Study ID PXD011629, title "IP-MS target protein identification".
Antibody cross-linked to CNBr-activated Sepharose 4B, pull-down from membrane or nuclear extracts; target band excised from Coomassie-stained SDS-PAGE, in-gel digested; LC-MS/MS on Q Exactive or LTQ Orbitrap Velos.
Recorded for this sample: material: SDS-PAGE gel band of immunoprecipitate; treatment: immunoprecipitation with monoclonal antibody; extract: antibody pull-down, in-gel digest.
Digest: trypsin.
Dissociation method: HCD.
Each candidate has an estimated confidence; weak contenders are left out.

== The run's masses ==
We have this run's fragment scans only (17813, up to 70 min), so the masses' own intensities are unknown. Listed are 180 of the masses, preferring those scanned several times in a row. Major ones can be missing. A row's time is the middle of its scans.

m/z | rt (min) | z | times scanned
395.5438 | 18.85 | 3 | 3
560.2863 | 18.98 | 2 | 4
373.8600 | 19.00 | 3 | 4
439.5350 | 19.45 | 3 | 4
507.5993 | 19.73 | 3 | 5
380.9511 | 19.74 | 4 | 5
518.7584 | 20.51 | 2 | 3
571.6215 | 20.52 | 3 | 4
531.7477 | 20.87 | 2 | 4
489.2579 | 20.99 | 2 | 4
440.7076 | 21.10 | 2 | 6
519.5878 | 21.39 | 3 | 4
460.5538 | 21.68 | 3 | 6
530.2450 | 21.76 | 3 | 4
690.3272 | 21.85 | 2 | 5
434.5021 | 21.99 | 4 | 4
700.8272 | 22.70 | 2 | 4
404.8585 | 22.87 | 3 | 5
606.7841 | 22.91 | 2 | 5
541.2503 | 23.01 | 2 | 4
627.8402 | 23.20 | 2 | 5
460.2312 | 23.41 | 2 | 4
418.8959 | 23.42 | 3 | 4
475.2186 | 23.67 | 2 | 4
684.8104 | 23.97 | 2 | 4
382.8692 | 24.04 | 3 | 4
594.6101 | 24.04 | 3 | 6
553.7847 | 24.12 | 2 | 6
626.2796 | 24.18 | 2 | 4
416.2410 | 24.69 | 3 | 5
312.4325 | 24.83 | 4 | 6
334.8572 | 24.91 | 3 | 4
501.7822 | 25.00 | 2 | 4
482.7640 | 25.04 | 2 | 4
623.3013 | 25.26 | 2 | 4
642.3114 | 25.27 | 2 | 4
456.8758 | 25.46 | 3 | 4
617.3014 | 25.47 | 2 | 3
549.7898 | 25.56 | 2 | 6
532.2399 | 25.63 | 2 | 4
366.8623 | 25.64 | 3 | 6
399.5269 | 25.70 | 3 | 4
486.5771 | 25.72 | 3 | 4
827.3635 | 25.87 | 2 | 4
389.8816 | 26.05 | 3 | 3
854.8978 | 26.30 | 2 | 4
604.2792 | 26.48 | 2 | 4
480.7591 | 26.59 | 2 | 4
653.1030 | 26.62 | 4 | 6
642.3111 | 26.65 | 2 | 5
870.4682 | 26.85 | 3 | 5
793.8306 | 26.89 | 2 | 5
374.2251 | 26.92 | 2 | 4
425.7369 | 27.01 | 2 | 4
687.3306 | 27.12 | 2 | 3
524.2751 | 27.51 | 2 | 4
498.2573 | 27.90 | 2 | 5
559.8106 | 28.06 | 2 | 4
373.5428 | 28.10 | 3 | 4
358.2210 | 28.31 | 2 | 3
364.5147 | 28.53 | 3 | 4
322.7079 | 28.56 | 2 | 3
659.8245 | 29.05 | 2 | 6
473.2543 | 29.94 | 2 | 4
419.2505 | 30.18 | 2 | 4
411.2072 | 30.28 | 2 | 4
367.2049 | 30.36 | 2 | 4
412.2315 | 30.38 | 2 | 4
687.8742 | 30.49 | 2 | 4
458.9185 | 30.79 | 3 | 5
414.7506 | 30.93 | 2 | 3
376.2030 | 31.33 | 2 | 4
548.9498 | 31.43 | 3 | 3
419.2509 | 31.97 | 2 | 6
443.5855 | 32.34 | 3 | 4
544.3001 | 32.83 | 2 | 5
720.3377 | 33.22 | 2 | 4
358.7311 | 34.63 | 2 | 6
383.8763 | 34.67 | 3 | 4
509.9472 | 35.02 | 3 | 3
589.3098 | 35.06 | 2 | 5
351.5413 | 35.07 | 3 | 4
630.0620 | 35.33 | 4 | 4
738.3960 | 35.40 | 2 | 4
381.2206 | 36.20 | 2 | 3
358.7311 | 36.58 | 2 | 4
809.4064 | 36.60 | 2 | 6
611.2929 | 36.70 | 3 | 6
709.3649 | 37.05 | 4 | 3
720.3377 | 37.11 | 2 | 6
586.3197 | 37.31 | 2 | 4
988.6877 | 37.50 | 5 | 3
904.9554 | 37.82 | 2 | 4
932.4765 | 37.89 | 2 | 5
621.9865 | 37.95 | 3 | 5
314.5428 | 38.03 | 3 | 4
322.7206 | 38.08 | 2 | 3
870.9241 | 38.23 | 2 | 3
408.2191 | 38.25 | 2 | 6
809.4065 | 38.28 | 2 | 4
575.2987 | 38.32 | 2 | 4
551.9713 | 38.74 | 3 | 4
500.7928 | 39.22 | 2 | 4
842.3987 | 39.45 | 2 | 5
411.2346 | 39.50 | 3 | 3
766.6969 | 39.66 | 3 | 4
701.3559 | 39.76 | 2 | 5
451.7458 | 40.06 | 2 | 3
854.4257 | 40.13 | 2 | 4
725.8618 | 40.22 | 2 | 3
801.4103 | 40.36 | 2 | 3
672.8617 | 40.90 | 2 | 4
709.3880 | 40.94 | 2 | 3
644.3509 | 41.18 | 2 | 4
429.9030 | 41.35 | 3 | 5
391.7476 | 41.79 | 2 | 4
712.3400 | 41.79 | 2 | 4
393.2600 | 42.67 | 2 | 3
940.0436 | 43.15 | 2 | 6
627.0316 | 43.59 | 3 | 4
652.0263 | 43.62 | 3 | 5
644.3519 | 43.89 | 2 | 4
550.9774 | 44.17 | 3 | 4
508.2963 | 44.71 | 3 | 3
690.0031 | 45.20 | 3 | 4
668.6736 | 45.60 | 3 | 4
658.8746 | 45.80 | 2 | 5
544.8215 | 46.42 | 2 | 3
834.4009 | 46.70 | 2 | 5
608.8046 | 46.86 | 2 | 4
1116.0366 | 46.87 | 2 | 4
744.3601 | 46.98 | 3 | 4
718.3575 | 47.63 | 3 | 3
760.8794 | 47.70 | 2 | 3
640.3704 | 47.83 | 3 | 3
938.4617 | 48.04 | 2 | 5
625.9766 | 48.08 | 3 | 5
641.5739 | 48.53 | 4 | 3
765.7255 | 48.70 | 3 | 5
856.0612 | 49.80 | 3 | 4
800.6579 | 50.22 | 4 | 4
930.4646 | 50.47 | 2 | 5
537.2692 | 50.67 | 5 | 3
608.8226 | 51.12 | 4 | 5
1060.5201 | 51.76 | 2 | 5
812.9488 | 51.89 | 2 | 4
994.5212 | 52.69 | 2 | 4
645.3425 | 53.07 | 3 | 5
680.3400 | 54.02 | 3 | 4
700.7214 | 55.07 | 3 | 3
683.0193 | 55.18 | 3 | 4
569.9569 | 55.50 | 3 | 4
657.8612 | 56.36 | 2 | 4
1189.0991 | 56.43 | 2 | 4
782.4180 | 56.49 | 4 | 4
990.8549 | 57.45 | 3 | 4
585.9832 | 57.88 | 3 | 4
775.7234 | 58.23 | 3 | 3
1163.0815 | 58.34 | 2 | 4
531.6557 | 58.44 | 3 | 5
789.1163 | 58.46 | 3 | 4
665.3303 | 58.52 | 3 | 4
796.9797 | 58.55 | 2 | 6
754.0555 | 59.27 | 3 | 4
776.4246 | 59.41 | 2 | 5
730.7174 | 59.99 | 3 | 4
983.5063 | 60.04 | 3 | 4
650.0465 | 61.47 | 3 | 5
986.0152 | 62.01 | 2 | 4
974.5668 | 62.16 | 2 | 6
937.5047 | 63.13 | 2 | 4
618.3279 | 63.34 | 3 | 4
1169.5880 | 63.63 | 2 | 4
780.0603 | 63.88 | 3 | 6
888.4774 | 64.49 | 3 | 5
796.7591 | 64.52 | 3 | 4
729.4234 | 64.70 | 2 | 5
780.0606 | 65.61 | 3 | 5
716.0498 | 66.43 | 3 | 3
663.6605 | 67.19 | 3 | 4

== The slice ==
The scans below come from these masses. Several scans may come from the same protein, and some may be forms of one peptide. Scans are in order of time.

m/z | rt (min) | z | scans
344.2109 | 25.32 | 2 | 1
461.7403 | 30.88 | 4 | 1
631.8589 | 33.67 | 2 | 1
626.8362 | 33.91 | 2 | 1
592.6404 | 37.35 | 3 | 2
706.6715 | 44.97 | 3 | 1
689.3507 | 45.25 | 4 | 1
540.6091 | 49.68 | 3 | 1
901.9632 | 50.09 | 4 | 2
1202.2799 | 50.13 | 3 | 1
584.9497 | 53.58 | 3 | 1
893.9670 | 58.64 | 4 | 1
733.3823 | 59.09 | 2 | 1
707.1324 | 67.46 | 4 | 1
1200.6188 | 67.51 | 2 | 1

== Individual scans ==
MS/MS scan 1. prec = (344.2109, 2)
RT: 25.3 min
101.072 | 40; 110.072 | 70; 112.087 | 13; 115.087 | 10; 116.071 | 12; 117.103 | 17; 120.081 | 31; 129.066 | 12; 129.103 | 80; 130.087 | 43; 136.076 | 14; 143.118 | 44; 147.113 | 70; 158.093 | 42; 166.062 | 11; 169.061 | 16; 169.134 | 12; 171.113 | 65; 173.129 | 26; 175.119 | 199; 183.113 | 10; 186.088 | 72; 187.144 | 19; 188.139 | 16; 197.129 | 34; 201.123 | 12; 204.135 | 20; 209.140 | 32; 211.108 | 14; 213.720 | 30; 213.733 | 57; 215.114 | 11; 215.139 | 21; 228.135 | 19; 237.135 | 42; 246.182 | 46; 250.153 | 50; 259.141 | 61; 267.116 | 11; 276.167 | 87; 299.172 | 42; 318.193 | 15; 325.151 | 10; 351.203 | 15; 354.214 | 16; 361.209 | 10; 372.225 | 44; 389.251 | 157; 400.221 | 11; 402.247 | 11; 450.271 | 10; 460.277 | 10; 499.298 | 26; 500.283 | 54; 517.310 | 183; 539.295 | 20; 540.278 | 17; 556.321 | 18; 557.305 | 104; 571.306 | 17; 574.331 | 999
Rank 1: IGAGTLR, 0.55; or LGGIATR, 0.45
Another sequence also explains some of the peaks.
Source protein: WAK2-OsWAK receptor-like cytoplasmic kinase (OsWAK-RLCK) (ZEAMMB73_Zm00001d039926, A0A1D6MLU4, Zea mays), if the peptide is right
Fragment matches, taking the likeliest candidate:
m/z 101.072: GA-28 internal
m/z 112.087: immonium R-17
m/z 129.066: GA internal
m/z 143.118: a2
m/z 158.093: y1-17
m/z 171.113: b2
m/z 175.119: y1
m/z 186.088: GAG internal
m/z 187.144: TL-28 internal
m/z 197.129: TL-18 internal
m/z 215.139: TL internal
m/z 250.153: y5-18^2
m/z 299.172: b4
m/z 372.225: y3-17
m/z 389.251: y3
m/z 400.221: b5
m/z 499.298: y5-18
m/z 500.283: y5-17
m/z 517.310: y5
m/z 556.321: y6-18
m/z 557.305: y6-17
m/z 574.331: y6

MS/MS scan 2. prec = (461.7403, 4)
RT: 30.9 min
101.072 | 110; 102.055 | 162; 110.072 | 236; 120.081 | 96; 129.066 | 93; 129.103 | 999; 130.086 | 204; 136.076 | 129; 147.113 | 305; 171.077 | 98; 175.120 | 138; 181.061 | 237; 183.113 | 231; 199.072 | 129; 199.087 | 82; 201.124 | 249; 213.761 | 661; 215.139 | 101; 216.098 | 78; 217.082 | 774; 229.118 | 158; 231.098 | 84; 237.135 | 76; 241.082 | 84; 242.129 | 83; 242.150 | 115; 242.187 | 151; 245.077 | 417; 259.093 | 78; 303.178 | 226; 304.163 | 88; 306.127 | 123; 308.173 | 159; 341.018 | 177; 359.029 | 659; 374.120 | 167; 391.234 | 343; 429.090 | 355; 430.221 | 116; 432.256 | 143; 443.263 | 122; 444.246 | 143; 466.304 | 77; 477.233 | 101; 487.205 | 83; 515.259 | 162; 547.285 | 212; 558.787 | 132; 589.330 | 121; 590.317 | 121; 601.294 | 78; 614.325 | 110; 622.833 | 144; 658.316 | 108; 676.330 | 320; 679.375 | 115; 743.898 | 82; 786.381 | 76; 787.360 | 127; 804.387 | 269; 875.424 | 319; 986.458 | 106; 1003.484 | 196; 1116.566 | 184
Rank 1: LDEELKIQAQEDREK, 0.99
Source protein: Mitochondrial import inner membrane translocase subunit TIM16 (PAM16, Q9Y3D7, Homo sapiens) (or a close relative)
Fragment matches:
m/z 101.072: immonium Q
m/z 102.055: immonium E
m/z 129.103: y1-18
m/z 130.086: y1-17
m/z 147.113: y1
m/z 201.124: a2
m/z 229.118: b2
m/z 374.120: DEE internal
m/z 432.256: y3
m/z 487.205: b4
m/z 547.285: y4
m/z 558.787: y9^2
m/z 614.325: y10-17^2
m/z 622.833: y10^2
m/z 658.316: y5-18
m/z 676.330: y5
m/z 679.375: y11^2
m/z 743.898: y12^2
m/z 786.381: y6-18
m/z 787.360: y6-17
m/z 804.387: y6
m/z 875.424: y7
m/z 986.458: y8-17
m/z 1003.484: y8
m/z 1116.566: y9

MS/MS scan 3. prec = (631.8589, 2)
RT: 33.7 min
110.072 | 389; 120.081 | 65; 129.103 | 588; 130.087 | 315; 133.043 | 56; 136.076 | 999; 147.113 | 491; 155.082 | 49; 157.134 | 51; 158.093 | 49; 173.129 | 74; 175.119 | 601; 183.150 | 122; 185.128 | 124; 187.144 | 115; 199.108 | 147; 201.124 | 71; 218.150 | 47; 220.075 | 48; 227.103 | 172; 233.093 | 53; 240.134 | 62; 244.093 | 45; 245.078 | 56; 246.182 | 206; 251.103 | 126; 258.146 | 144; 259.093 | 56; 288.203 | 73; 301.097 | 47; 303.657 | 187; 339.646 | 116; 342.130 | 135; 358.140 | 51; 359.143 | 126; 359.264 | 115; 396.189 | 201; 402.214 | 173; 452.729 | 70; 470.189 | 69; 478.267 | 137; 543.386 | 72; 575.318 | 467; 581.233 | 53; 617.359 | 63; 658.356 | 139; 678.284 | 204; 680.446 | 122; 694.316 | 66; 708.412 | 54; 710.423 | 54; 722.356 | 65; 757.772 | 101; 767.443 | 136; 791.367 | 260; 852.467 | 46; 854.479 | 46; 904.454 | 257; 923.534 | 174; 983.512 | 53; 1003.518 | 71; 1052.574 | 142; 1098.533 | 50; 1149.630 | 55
Rank 1: IPEDQHALLVK, 0.99
Source protein: E3 UFM1-protein ligase 1 (UFL1, O94874, Homo sapiens)
Fragment matches:
m/z 110.072: immonium H
m/z 129.103: y1-18
m/z 130.087: y1-17
m/z 147.113: y1
m/z 183.150: a2
m/z 246.182: y2
m/z 342.130: PED internal
m/z 359.264: y3
m/z 396.189: b7^2
m/z 452.729: b8^2
m/z 470.189: PEDQ internal
m/z 543.386: y5
m/z 575.318: y10^2
m/z 678.284: PEDQHA internal
m/z 680.446: y6
m/z 791.367: b7
m/z 904.454: b8
m/z 923.534: y8
m/z 1052.574: y9
m/z 1149.630: y10

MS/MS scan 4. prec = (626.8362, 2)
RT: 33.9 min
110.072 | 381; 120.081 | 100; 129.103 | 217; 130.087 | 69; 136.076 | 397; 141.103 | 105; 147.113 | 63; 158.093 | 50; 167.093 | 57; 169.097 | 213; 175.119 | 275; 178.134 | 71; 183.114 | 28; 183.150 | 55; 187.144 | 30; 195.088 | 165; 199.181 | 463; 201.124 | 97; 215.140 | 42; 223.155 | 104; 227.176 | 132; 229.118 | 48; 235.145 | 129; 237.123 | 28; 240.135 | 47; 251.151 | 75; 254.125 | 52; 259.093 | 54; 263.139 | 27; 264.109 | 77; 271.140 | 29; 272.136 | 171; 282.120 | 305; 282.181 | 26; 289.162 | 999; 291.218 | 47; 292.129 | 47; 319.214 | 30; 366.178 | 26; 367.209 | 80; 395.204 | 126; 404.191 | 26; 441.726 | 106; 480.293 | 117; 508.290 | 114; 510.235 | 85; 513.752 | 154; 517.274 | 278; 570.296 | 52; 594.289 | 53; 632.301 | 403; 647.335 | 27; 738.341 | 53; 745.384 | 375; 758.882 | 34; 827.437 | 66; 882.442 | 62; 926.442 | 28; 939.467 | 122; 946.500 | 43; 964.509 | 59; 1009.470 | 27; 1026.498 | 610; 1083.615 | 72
Rank 1: IISGHIDLDNR, 0.99
Source protein: E3 UFM1-protein ligase 1 (UFL1, O94874, Homo sapiens)
Fragment matches:
m/z 110.072: immonium H
m/z 158.093: y1-17
m/z 167.093: GH-28 internal
m/z 175.119: y1
m/z 183.114: IS-18 internal
m/z 195.088: GH internal
m/z 199.181: a2
m/z 201.124: IS internal
m/z 223.155: HI-28 internal
m/z 227.176: b2
m/z 229.118: ID internal
m/z 251.151: HI internal
m/z 264.109: SGH-18 internal
m/z 272.136: y2-17
m/z 282.120: SGH internal
m/z 289.162: y2
m/z 366.178: HID internal
m/z 395.204: ISGH internal
m/z 404.191: y3
m/z 441.726: y7^2
m/z 480.293: a5
m/z 508.290: b5
m/z 513.752: y9^2
m/z 517.274: y4
m/z 570.296: y10^2
m/z 632.301: y5
m/z 745.384: y6
m/z 882.442: y7
m/z 939.467: y8
m/z 946.500: b9-18
m/z 964.509: b9
m/z 1009.470: y9-17
m/z 1026.498: y9

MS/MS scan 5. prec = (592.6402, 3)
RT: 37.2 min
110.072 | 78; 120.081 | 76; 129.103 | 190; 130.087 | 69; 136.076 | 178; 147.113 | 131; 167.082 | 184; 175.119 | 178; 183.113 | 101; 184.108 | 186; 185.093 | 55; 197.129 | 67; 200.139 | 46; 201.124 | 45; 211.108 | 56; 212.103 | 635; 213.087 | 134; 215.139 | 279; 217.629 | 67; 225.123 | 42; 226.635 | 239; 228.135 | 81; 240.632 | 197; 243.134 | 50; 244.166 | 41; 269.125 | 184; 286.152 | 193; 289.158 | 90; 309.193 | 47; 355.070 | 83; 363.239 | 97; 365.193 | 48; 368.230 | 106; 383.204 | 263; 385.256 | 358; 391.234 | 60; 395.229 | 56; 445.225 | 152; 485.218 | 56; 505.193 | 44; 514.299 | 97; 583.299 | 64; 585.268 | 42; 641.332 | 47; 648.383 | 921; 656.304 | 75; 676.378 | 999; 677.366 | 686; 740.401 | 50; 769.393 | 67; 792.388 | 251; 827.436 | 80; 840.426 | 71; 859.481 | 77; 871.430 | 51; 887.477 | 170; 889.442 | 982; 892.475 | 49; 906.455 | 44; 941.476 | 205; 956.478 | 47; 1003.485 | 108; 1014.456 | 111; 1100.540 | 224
Rank 1: ERPPPVPNPDYEPIR, 0.99
Source protein: T-cell surface glycoprotein CD3 epsilon chain (CD3E, P07766, Homo sapiens)
Fragment matches:
m/z 136.076: immonium Y
m/z 175.119: y1
m/z 184.108: PN-28 internal
m/z 185.093: PD-28 internal
m/z 197.129: PV internal
m/z 212.103: PN internal
m/z 213.087: PD internal
m/z 240.632: b4^2
m/z 269.125: b2-17
m/z 286.152: b2
m/z 289.158: b5^2
m/z 365.193: b3-18
m/z 368.230: y3-17
m/z 383.204: b3
m/z 385.256: y3
m/z 391.234: PPPV internal
m/z 445.225: y7^2
m/z 505.193: PDYE internal
m/z 514.299: y4
m/z 648.383: a6
m/z 676.378: b6
m/z 677.366: y5
m/z 792.388: y6
m/z 859.481: a8
m/z 871.430: y7-18
m/z 887.477: b8
m/z 889.442: y7
m/z 1003.485: y8
m/z 1100.540: y9

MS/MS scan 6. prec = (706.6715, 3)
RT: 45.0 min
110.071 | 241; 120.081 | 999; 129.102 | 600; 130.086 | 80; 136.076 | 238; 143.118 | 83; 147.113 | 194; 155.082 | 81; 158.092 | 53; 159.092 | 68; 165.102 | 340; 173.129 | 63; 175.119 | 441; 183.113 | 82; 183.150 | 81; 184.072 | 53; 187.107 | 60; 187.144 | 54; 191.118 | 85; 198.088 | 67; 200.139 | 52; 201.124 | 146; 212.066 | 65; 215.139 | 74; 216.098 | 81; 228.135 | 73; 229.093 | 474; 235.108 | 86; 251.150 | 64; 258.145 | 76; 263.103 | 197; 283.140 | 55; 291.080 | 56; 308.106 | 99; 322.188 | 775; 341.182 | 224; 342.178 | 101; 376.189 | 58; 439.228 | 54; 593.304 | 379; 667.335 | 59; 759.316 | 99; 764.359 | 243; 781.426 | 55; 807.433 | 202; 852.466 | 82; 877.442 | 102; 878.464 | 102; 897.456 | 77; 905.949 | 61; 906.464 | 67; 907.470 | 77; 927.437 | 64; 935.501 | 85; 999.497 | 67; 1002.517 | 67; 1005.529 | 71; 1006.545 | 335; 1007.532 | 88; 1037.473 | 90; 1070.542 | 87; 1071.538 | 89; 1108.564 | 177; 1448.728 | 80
Rank 1: FC(+57.02)GGTFPDKTEATIGVDFR, 0.99
Source protein: Ras-related protein Rab-33A (RAB33A, Q14088, Homo sapiens)
Fragment matches:
m/z 120.081: immonium F
m/z 158.092: y1-17
m/z 175.119: y1
m/z 198.088: GGT-18 internal
m/z 216.098: GGT internal
m/z 308.106: b2
m/z 322.188: y2
m/z 341.182: PDK internal
m/z 593.304: y5
m/z 667.335: y12-18^2
m/z 807.433: y7
m/z 877.442: y16^2
m/z 905.949: y17^2
m/z 1108.564: y10
m/z 1448.728: y13

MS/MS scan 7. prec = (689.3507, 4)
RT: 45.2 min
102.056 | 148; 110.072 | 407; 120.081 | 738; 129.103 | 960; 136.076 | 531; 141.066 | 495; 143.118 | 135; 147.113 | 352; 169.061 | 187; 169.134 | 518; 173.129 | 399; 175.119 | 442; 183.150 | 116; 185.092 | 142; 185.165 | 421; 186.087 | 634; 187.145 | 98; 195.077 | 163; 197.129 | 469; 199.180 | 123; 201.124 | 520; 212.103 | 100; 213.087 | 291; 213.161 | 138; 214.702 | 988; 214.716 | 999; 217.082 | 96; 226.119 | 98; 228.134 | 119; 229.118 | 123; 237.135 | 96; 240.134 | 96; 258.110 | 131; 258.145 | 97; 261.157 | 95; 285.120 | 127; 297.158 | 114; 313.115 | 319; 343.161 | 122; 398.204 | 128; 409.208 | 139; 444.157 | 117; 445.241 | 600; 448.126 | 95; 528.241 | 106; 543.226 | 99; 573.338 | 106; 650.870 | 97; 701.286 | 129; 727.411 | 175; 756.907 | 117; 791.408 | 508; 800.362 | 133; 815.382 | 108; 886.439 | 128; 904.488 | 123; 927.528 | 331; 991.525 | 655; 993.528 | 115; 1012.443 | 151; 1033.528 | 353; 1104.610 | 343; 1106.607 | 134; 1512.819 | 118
Rank 1: ANSGLSM(+15.99)ESIHVPDPVISIAM(+15.99)KPSNK, 0.90
Source protein: Elongation factor G, mitochondrial (GFM1, Q96RP9, Homo sapiens)
Fragment matches:
m/z 102.056: immonium E
m/z 110.072: immonium H
m/z 129.103: y1-18
m/z 147.113: y1
m/z 169.061: b2-17
m/z 186.087: b2
m/z 240.134: SGL-18 internal
m/z 258.145: SGL internal
m/z 261.157: y2
m/z 313.115: b4-17
m/z 409.208: VPDP internal
m/z 445.241: y4
m/z 573.338: y5
m/z 650.870: y12^2
m/z 727.411: y7-64
m/z 756.907: y14^2
m/z 791.408: y7
m/z 904.488: y8
m/z 927.528: y9-64
m/z 991.525: y9
m/z 1104.610: y10
m/z 1512.819: y14

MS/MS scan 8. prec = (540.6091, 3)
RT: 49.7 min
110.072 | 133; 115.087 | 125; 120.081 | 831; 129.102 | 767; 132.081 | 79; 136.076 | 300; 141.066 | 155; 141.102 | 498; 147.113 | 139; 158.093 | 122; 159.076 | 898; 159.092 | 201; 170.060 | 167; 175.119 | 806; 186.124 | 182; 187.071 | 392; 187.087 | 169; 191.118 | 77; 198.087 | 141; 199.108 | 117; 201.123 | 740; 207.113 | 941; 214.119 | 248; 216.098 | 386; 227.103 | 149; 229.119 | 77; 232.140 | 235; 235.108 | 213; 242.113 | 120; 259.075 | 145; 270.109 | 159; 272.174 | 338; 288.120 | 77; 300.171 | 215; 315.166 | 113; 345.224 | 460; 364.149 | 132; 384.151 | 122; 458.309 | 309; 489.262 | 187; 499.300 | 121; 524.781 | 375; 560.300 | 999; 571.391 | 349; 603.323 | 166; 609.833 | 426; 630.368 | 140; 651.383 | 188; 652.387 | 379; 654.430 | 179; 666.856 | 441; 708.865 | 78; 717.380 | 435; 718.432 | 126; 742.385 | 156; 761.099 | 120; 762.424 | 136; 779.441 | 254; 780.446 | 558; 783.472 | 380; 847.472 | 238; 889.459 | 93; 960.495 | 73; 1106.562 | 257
Rank 1: DATNVAAAFEEAVRR, 0.99
Source protein: Ras-related protein Rab-9A (RAB9A, P51151, Homo sapiens)
Fragment matches:
m/z 120.081: immonium F
m/z 158.093: y1-17
m/z 159.076: a2
m/z 175.119: y1
m/z 187.071: b2
m/z 214.119: AAA internal
m/z 270.109: b3-18
m/z 288.120: b3
m/z 315.166: TNV internal
m/z 384.151: b4-18
m/z 489.262: y8^2
m/z 524.781: y9^2
m/z 560.300: y10^2
m/z 609.833: y11^2
m/z 630.368: y5
m/z 666.856: y12^2
m/z 708.865: y13-17^2
m/z 717.380: y13^2
m/z 742.385: y6-17
m/z 889.459: y7-17
m/z 960.495: y8-17

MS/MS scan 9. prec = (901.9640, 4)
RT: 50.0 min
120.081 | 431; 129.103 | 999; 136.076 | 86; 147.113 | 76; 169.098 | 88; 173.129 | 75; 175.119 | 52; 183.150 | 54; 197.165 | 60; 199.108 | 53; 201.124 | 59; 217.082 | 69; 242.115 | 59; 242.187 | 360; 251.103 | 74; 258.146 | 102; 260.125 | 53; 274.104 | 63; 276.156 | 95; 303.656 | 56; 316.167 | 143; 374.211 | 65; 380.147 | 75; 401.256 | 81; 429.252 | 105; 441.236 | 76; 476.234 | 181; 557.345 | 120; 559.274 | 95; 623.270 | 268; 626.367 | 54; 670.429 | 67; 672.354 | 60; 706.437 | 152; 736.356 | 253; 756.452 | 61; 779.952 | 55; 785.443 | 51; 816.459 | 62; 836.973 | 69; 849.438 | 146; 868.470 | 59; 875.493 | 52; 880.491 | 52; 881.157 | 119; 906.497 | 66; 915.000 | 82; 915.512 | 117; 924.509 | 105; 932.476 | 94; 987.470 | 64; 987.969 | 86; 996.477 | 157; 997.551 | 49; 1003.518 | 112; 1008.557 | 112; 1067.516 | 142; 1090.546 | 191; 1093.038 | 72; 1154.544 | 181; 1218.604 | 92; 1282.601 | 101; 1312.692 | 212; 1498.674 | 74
Rank 1: LKPAFIKPYGTVTAANSSFLTDGASAM(+15.99)LIM(+15.99)AEEK, 0.99
Source protein: Trifunctional enzyme subunit beta, mitochondrial (HADHB, P55084, Homo sapiens)
Fragment matches:
m/z 120.081: immonium F
m/z 129.103: y1-18
m/z 136.076: immonium Y
m/z 147.113: y1
m/z 169.098: PA internal
m/z 173.129: TV-28 internal
m/z 201.124: TV internal
m/z 217.082: TD internal
m/z 242.187: b2
m/z 258.146: y2-18
m/z 274.104: TDG internal
m/z 276.156: y2
m/z 316.167: PAF internal
m/z 374.211: M(+15.99)LI internal
m/z 429.252: PAFI internal
m/z 476.234: y4
m/z 557.345: b5
m/z 559.274: y5-64
m/z 623.270: y5
m/z 670.429: b6
m/z 672.354: y6-64
m/z 736.356: y6
m/z 779.952: b15^2
m/z 785.443: y7-64
m/z 836.973: b16^2
m/z 849.438: y7
m/z 880.491: b17^2
m/z 915.000: b18-18^2
m/z 932.476: y8-64
m/z 996.477: y8
m/z 997.551: b19^2
m/z 1003.518: y9-64
m/z 1067.516: y9
m/z 1090.546: y10-64
m/z 1154.544: y10
m/z 1218.604: y12-64
m/z 1282.601: y12
m/z 1498.674: y14

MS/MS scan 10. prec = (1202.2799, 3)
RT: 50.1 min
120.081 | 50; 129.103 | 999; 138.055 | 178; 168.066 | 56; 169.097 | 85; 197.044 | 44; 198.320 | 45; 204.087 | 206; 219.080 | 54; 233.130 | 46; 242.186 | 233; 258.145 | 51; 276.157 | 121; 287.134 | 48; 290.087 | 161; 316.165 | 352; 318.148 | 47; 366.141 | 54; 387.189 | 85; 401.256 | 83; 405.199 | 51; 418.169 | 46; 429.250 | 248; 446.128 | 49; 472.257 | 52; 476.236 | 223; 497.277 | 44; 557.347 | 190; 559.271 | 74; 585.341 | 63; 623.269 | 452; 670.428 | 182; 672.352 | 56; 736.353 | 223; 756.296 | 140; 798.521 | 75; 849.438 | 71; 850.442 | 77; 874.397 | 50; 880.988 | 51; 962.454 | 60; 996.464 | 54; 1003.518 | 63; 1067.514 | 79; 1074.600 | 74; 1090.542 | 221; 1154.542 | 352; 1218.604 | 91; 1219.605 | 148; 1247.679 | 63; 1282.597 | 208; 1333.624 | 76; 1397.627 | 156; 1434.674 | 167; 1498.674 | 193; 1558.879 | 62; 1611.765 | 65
The same neutral mass as scan 9, in a different charge state and at about the same time. The peaks in common include that scan's y5, y6, y7, y8, y9, y10, y12 and y14.
Rank 1: LKPAFIKPYGTVTAANSSFLTDGASAM(+15.99)LIM(+15.99)AEEK, 0.99
Source protein: Trifunctional enzyme subunit beta, mitochondrial (HADHB, P55084, Homo sapiens)
Fragment matches:
m/z 120.081: immonium F
m/z 129.103: y1-18
m/z 169.097: PA internal
m/z 219.080: AM(+15.99) internal
m/z 242.186: b2
m/z 258.145: y2-18
m/z 276.157: y2
m/z 287.134: GASA internal
m/z 316.165: PAF internal
m/z 387.189: y3-18
m/z 405.199: y3
m/z 429.250: PAFI internal
m/z 476.236: y4
m/z 557.347: b5
m/z 559.271: y5-64
m/z 623.269: y5
m/z 670.428: b6
m/z 672.352: y6-64
m/z 736.353: y6
m/z 798.521: b7
m/z 849.438: y7
m/z 850.442: y7 13C
m/z 996.464: y8
m/z 1003.518: y9-64
m/z 1067.514: y9
m/z 1090.542: y10-64
m/z 1154.542: y10
m/z 1218.604: y12-64
m/z 1282.597: y12
m/z 1333.624: y13-64
m/z 1397.627: y13
m/z 1434.674: y14-64
m/z 1498.674: y14
m/z 1558.879: b15
m/z 1611.765: y15

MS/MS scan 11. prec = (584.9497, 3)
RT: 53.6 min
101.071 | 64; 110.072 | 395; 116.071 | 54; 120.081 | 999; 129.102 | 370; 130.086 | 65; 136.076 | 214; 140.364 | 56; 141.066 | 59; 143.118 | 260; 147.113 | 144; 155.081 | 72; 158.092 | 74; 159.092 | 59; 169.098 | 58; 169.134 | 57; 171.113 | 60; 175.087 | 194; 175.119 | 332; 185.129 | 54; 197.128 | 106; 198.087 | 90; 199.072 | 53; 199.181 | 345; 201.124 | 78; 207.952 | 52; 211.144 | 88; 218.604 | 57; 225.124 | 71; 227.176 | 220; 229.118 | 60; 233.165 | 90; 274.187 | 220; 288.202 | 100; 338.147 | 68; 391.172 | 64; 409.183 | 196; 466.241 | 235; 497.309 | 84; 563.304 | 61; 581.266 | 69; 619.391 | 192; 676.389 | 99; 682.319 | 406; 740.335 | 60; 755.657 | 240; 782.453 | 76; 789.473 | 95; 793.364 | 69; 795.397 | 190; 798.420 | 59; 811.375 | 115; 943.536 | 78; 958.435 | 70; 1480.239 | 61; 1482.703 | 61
Rank 1: EHAAPFSAFLTDSFGR, 0.99
Source protein: Molybdenum cofactor biosynthesis protein 1 (MOCS1, Q9NZB8, Homo sapiens)
Fragment matches:
m/z 110.072: immonium H
m/z 120.081: immonium F
m/z 158.092: y1-17
m/z 169.098: AP internal
m/z 175.119: y1
m/z 338.147: b3
m/z 391.172: b4-18
m/z 409.183: b4
m/z 466.241: y4
m/z 581.266: y5
m/z 682.319: y6
m/z 740.335: b7
m/z 793.364: b8-18
m/z 795.397: y7
m/z 811.375: b8
m/z 958.435: b9

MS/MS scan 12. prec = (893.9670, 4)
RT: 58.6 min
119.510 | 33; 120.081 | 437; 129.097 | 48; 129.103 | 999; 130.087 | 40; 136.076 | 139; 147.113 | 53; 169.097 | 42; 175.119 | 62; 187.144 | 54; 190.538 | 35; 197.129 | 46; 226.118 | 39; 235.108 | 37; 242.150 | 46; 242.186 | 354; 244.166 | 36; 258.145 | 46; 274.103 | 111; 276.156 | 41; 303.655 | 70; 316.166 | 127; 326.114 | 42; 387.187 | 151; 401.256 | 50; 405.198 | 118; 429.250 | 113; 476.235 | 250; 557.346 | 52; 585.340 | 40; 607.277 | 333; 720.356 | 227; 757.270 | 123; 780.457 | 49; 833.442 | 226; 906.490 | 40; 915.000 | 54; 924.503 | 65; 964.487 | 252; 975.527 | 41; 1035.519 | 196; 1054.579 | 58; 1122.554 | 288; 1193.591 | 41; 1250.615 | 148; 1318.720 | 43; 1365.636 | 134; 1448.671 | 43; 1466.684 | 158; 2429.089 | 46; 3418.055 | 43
Compared with scan 10, this peptide measures about 31.98 Da lighter. Shared peaks include that scan's b2, b5, y2, y3 and y4. Moved by the same mass: that scan's y8 to 964.487, y9 to 1035.519, y10 to 1122.554, y12 to 1250.615, y13 to 1365.636.
Rank 1: LKPAFIKPYGTVTAANSSFLTDGASAMLIMAEEK, 0.90
Source protein: Trifunctional enzyme subunit beta, mitochondrial (HADHB, P55084, Homo sapiens)
Fragment matches:
m/z 120.081: immonium F
m/z 129.103: y1-18
m/z 130.087: y1-17
m/z 136.076: immonium Y
m/z 147.113: y1
m/z 169.097: PA internal
m/z 197.129: b4-17^2
m/z 235.108: SF internal
m/z 242.186: b2
m/z 258.145: y2-18
m/z 274.103: TDG internal
m/z 276.156: y2
m/z 316.166: PAF internal
m/z 387.187: y3-18
m/z 405.198: y3
m/z 429.250: PAFI internal
m/z 476.235: y4
m/z 557.346: b5
m/z 607.277: y5
m/z 720.356: y6
m/z 833.442: y7
m/z 915.000: b18-18^2
m/z 964.487: y8
m/z 1035.519: y9
m/z 1122.554: y10
m/z 1193.591: y11
m/z 1250.615: y12
m/z 1365.636: y13
m/z 1448.671: y14-18
m/z 1466.684: y14

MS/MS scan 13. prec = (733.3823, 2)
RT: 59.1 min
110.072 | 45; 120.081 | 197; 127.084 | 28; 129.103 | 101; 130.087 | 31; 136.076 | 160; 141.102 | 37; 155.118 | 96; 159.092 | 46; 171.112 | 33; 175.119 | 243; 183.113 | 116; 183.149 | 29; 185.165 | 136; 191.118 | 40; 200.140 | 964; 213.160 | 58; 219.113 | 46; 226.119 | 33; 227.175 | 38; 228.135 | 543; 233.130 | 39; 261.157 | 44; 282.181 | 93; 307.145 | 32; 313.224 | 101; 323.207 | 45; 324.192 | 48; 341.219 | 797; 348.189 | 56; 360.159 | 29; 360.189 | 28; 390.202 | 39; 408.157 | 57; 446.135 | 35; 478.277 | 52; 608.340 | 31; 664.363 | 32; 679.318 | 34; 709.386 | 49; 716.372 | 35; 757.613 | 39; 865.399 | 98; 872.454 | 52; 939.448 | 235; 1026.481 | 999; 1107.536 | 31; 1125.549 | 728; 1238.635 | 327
Rank 1: NLLVSGWW(+31.99)GFVR, 0.45; or NLLVSGW(+31.99)WGFVR, 0.40
Too few site-determining ions to place the modification firmly.
Source protein: Delta(14)-sterol reductase LBR (LBR, Q14739, Homo sapiens)
Fragment matches, taking the likeliest candidate:
m/z 120.081: immonium F
m/z 159.092: immonium W
m/z 175.119: y1
m/z 185.165: LV-28 internal
m/z 200.140: a2
m/z 213.160: LV internal
m/z 227.175: LL internal
m/z 228.135: b2
m/z 313.224: a3
m/z 323.207: b3-18
m/z 324.192: b3-17
m/z 341.219: b3
m/z 478.277: y4
m/z 679.318: y5-17
m/z 865.399: y6-17
m/z 939.448: y7
m/z 1026.481: y8
m/z 1107.536: y9-18
m/z 1125.549: y9
m/z 1238.635: y10

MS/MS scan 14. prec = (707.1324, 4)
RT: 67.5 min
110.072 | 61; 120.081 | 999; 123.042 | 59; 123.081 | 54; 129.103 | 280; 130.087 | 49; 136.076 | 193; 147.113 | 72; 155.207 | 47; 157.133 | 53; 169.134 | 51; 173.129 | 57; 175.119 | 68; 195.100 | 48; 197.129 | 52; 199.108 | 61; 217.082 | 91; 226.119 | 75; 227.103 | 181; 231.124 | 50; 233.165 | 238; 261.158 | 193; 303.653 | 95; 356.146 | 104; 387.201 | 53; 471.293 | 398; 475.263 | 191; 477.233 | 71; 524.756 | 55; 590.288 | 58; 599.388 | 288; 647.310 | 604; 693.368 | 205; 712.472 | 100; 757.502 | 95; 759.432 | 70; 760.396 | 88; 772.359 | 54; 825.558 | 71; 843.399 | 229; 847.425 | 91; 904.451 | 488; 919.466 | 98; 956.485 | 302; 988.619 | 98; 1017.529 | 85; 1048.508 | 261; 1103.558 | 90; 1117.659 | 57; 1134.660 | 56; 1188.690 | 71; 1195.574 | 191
Rank 1: KHIQDAPEEFISELAEYLIKPLNK, 0.99
Source protein: E3 UFM1-protein ligase 1 (UFL1, O94874, Homo sapiens)
Fragment matches:
m/z 110.072: immonium H
m/z 120.081: immonium F
m/z 129.103: y1-18
m/z 130.087: y1-17
m/z 136.076: immonium Y
m/z 147.113: y1
m/z 199.108: PE-28 internal
m/z 217.082: SE internal
m/z 227.103: PE internal
m/z 261.158: y2
m/z 356.146: PEE internal
m/z 387.201: b7-17^2
m/z 471.293: y4
m/z 477.233: EFIS internal
m/z 524.756: b9^2
m/z 599.388: y5
m/z 693.368: b6
m/z 712.472: y6
m/z 759.432: y13^2
m/z 825.558: y7
m/z 919.466: b8
m/z 988.619: y8
m/z 1048.508: b9
m/z 1117.659: y9
m/z 1188.690: y10
m/z 1195.574: b10
Likely also present: DPQVNAFAIFIGSLGDQATR/3 at m/z 707.36, with y1 175.119, y4 475.263, y5 590.288, y6 647.310, y7 760.396, b7 772.359, b8 843.399, y8 847.425, y9 904.451, b9 956.485, y10 1017.529, b10 1103.558

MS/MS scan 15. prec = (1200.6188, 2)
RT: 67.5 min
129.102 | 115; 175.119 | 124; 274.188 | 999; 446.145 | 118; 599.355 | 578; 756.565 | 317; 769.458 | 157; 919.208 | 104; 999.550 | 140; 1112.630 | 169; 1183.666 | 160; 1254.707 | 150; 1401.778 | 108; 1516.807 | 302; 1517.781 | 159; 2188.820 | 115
Rank 1: GLNEDELLDFAALTEGLPLDVR, 0.90
Source protein: Molybdenum cofactor biosynthesis protein 1 (MOCS1, Q9NZB8, Homo sapiens)
Fragment matches:
m/z 175.119: y1
m/z 274.188: y2
m/z 599.355: y5
m/z 769.458: y7
m/z 999.550: y9
m/z 1112.630: y10
m/z 1183.666: y11
m/z 1254.707: y12
m/z 1401.778: y13
m/z 1516.807: y14

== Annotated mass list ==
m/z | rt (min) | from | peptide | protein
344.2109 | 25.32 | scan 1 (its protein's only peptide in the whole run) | IGAGTLR (uncertain) | WAK2-OsWAK receptor-like cytoplasmic kinase (OsWAK-RLCK) (A0A1D6MLU4), if the peptide is right (rests on one peptide)
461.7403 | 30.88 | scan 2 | LDEELKIQAQEDREK | PAM16 (or a close relative)
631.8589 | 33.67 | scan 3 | IPEDQHALLVK | UFL1
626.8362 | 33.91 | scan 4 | IISGHIDLDNR | UFL1
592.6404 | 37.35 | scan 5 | ERPPPVPNPDYEPIR | CD3E
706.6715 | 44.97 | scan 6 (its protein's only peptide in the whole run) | FC(+57.02)GGTFPDKTEATIGVDFR | RAB33A (rests on one peptide)
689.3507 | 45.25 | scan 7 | ANSGLSM(+15.99)ESIHVPDPVISIAM(+15.99)KPSNK | GFM1
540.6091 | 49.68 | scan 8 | DATNVAAAFEEAVRR | RAB9A
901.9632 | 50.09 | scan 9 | LKPAFIKPYGTVTAANSSFLTDGASAM(+15.99)LIM(+15.99)AEEK | HADHB
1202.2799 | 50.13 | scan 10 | LKPAFIKPYGTVTAANSSFLTDGASAM(+15.99)LIM(+15.99)AEEK | HADHB
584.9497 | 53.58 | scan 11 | EHAAPFSAFLTDSFGR | MOCS1
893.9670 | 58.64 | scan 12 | LKPAFIKPYGTVTAANSSFLTDGASAMLIMAEEK | HADHB
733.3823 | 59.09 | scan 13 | NLLVSGWW(+31.99)GFVR (site uncertain) | LBR
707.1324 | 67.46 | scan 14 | KHIQDAPEEFISELAEYLIKPLNK | UFL1
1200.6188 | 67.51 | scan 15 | GLNEDELLDFAALTEGLPLDVR | MOCS1

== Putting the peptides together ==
- Scans 3, 4 and 14: 3 peptides of E3 UFM1-protein ligase 1 (UFL1, O94874, Homo sapiens). These scans cover residues 164-174, 488-511 and 720-730 of its 794 residues.
- Scans 11 and 15: 2 peptides of Molybdenum cofactor biosynthesis protein 1 (MOCS1, Q9NZB8, Homo sapiens). These scans cover residues 52-67 and 223-244 of its 636 residues.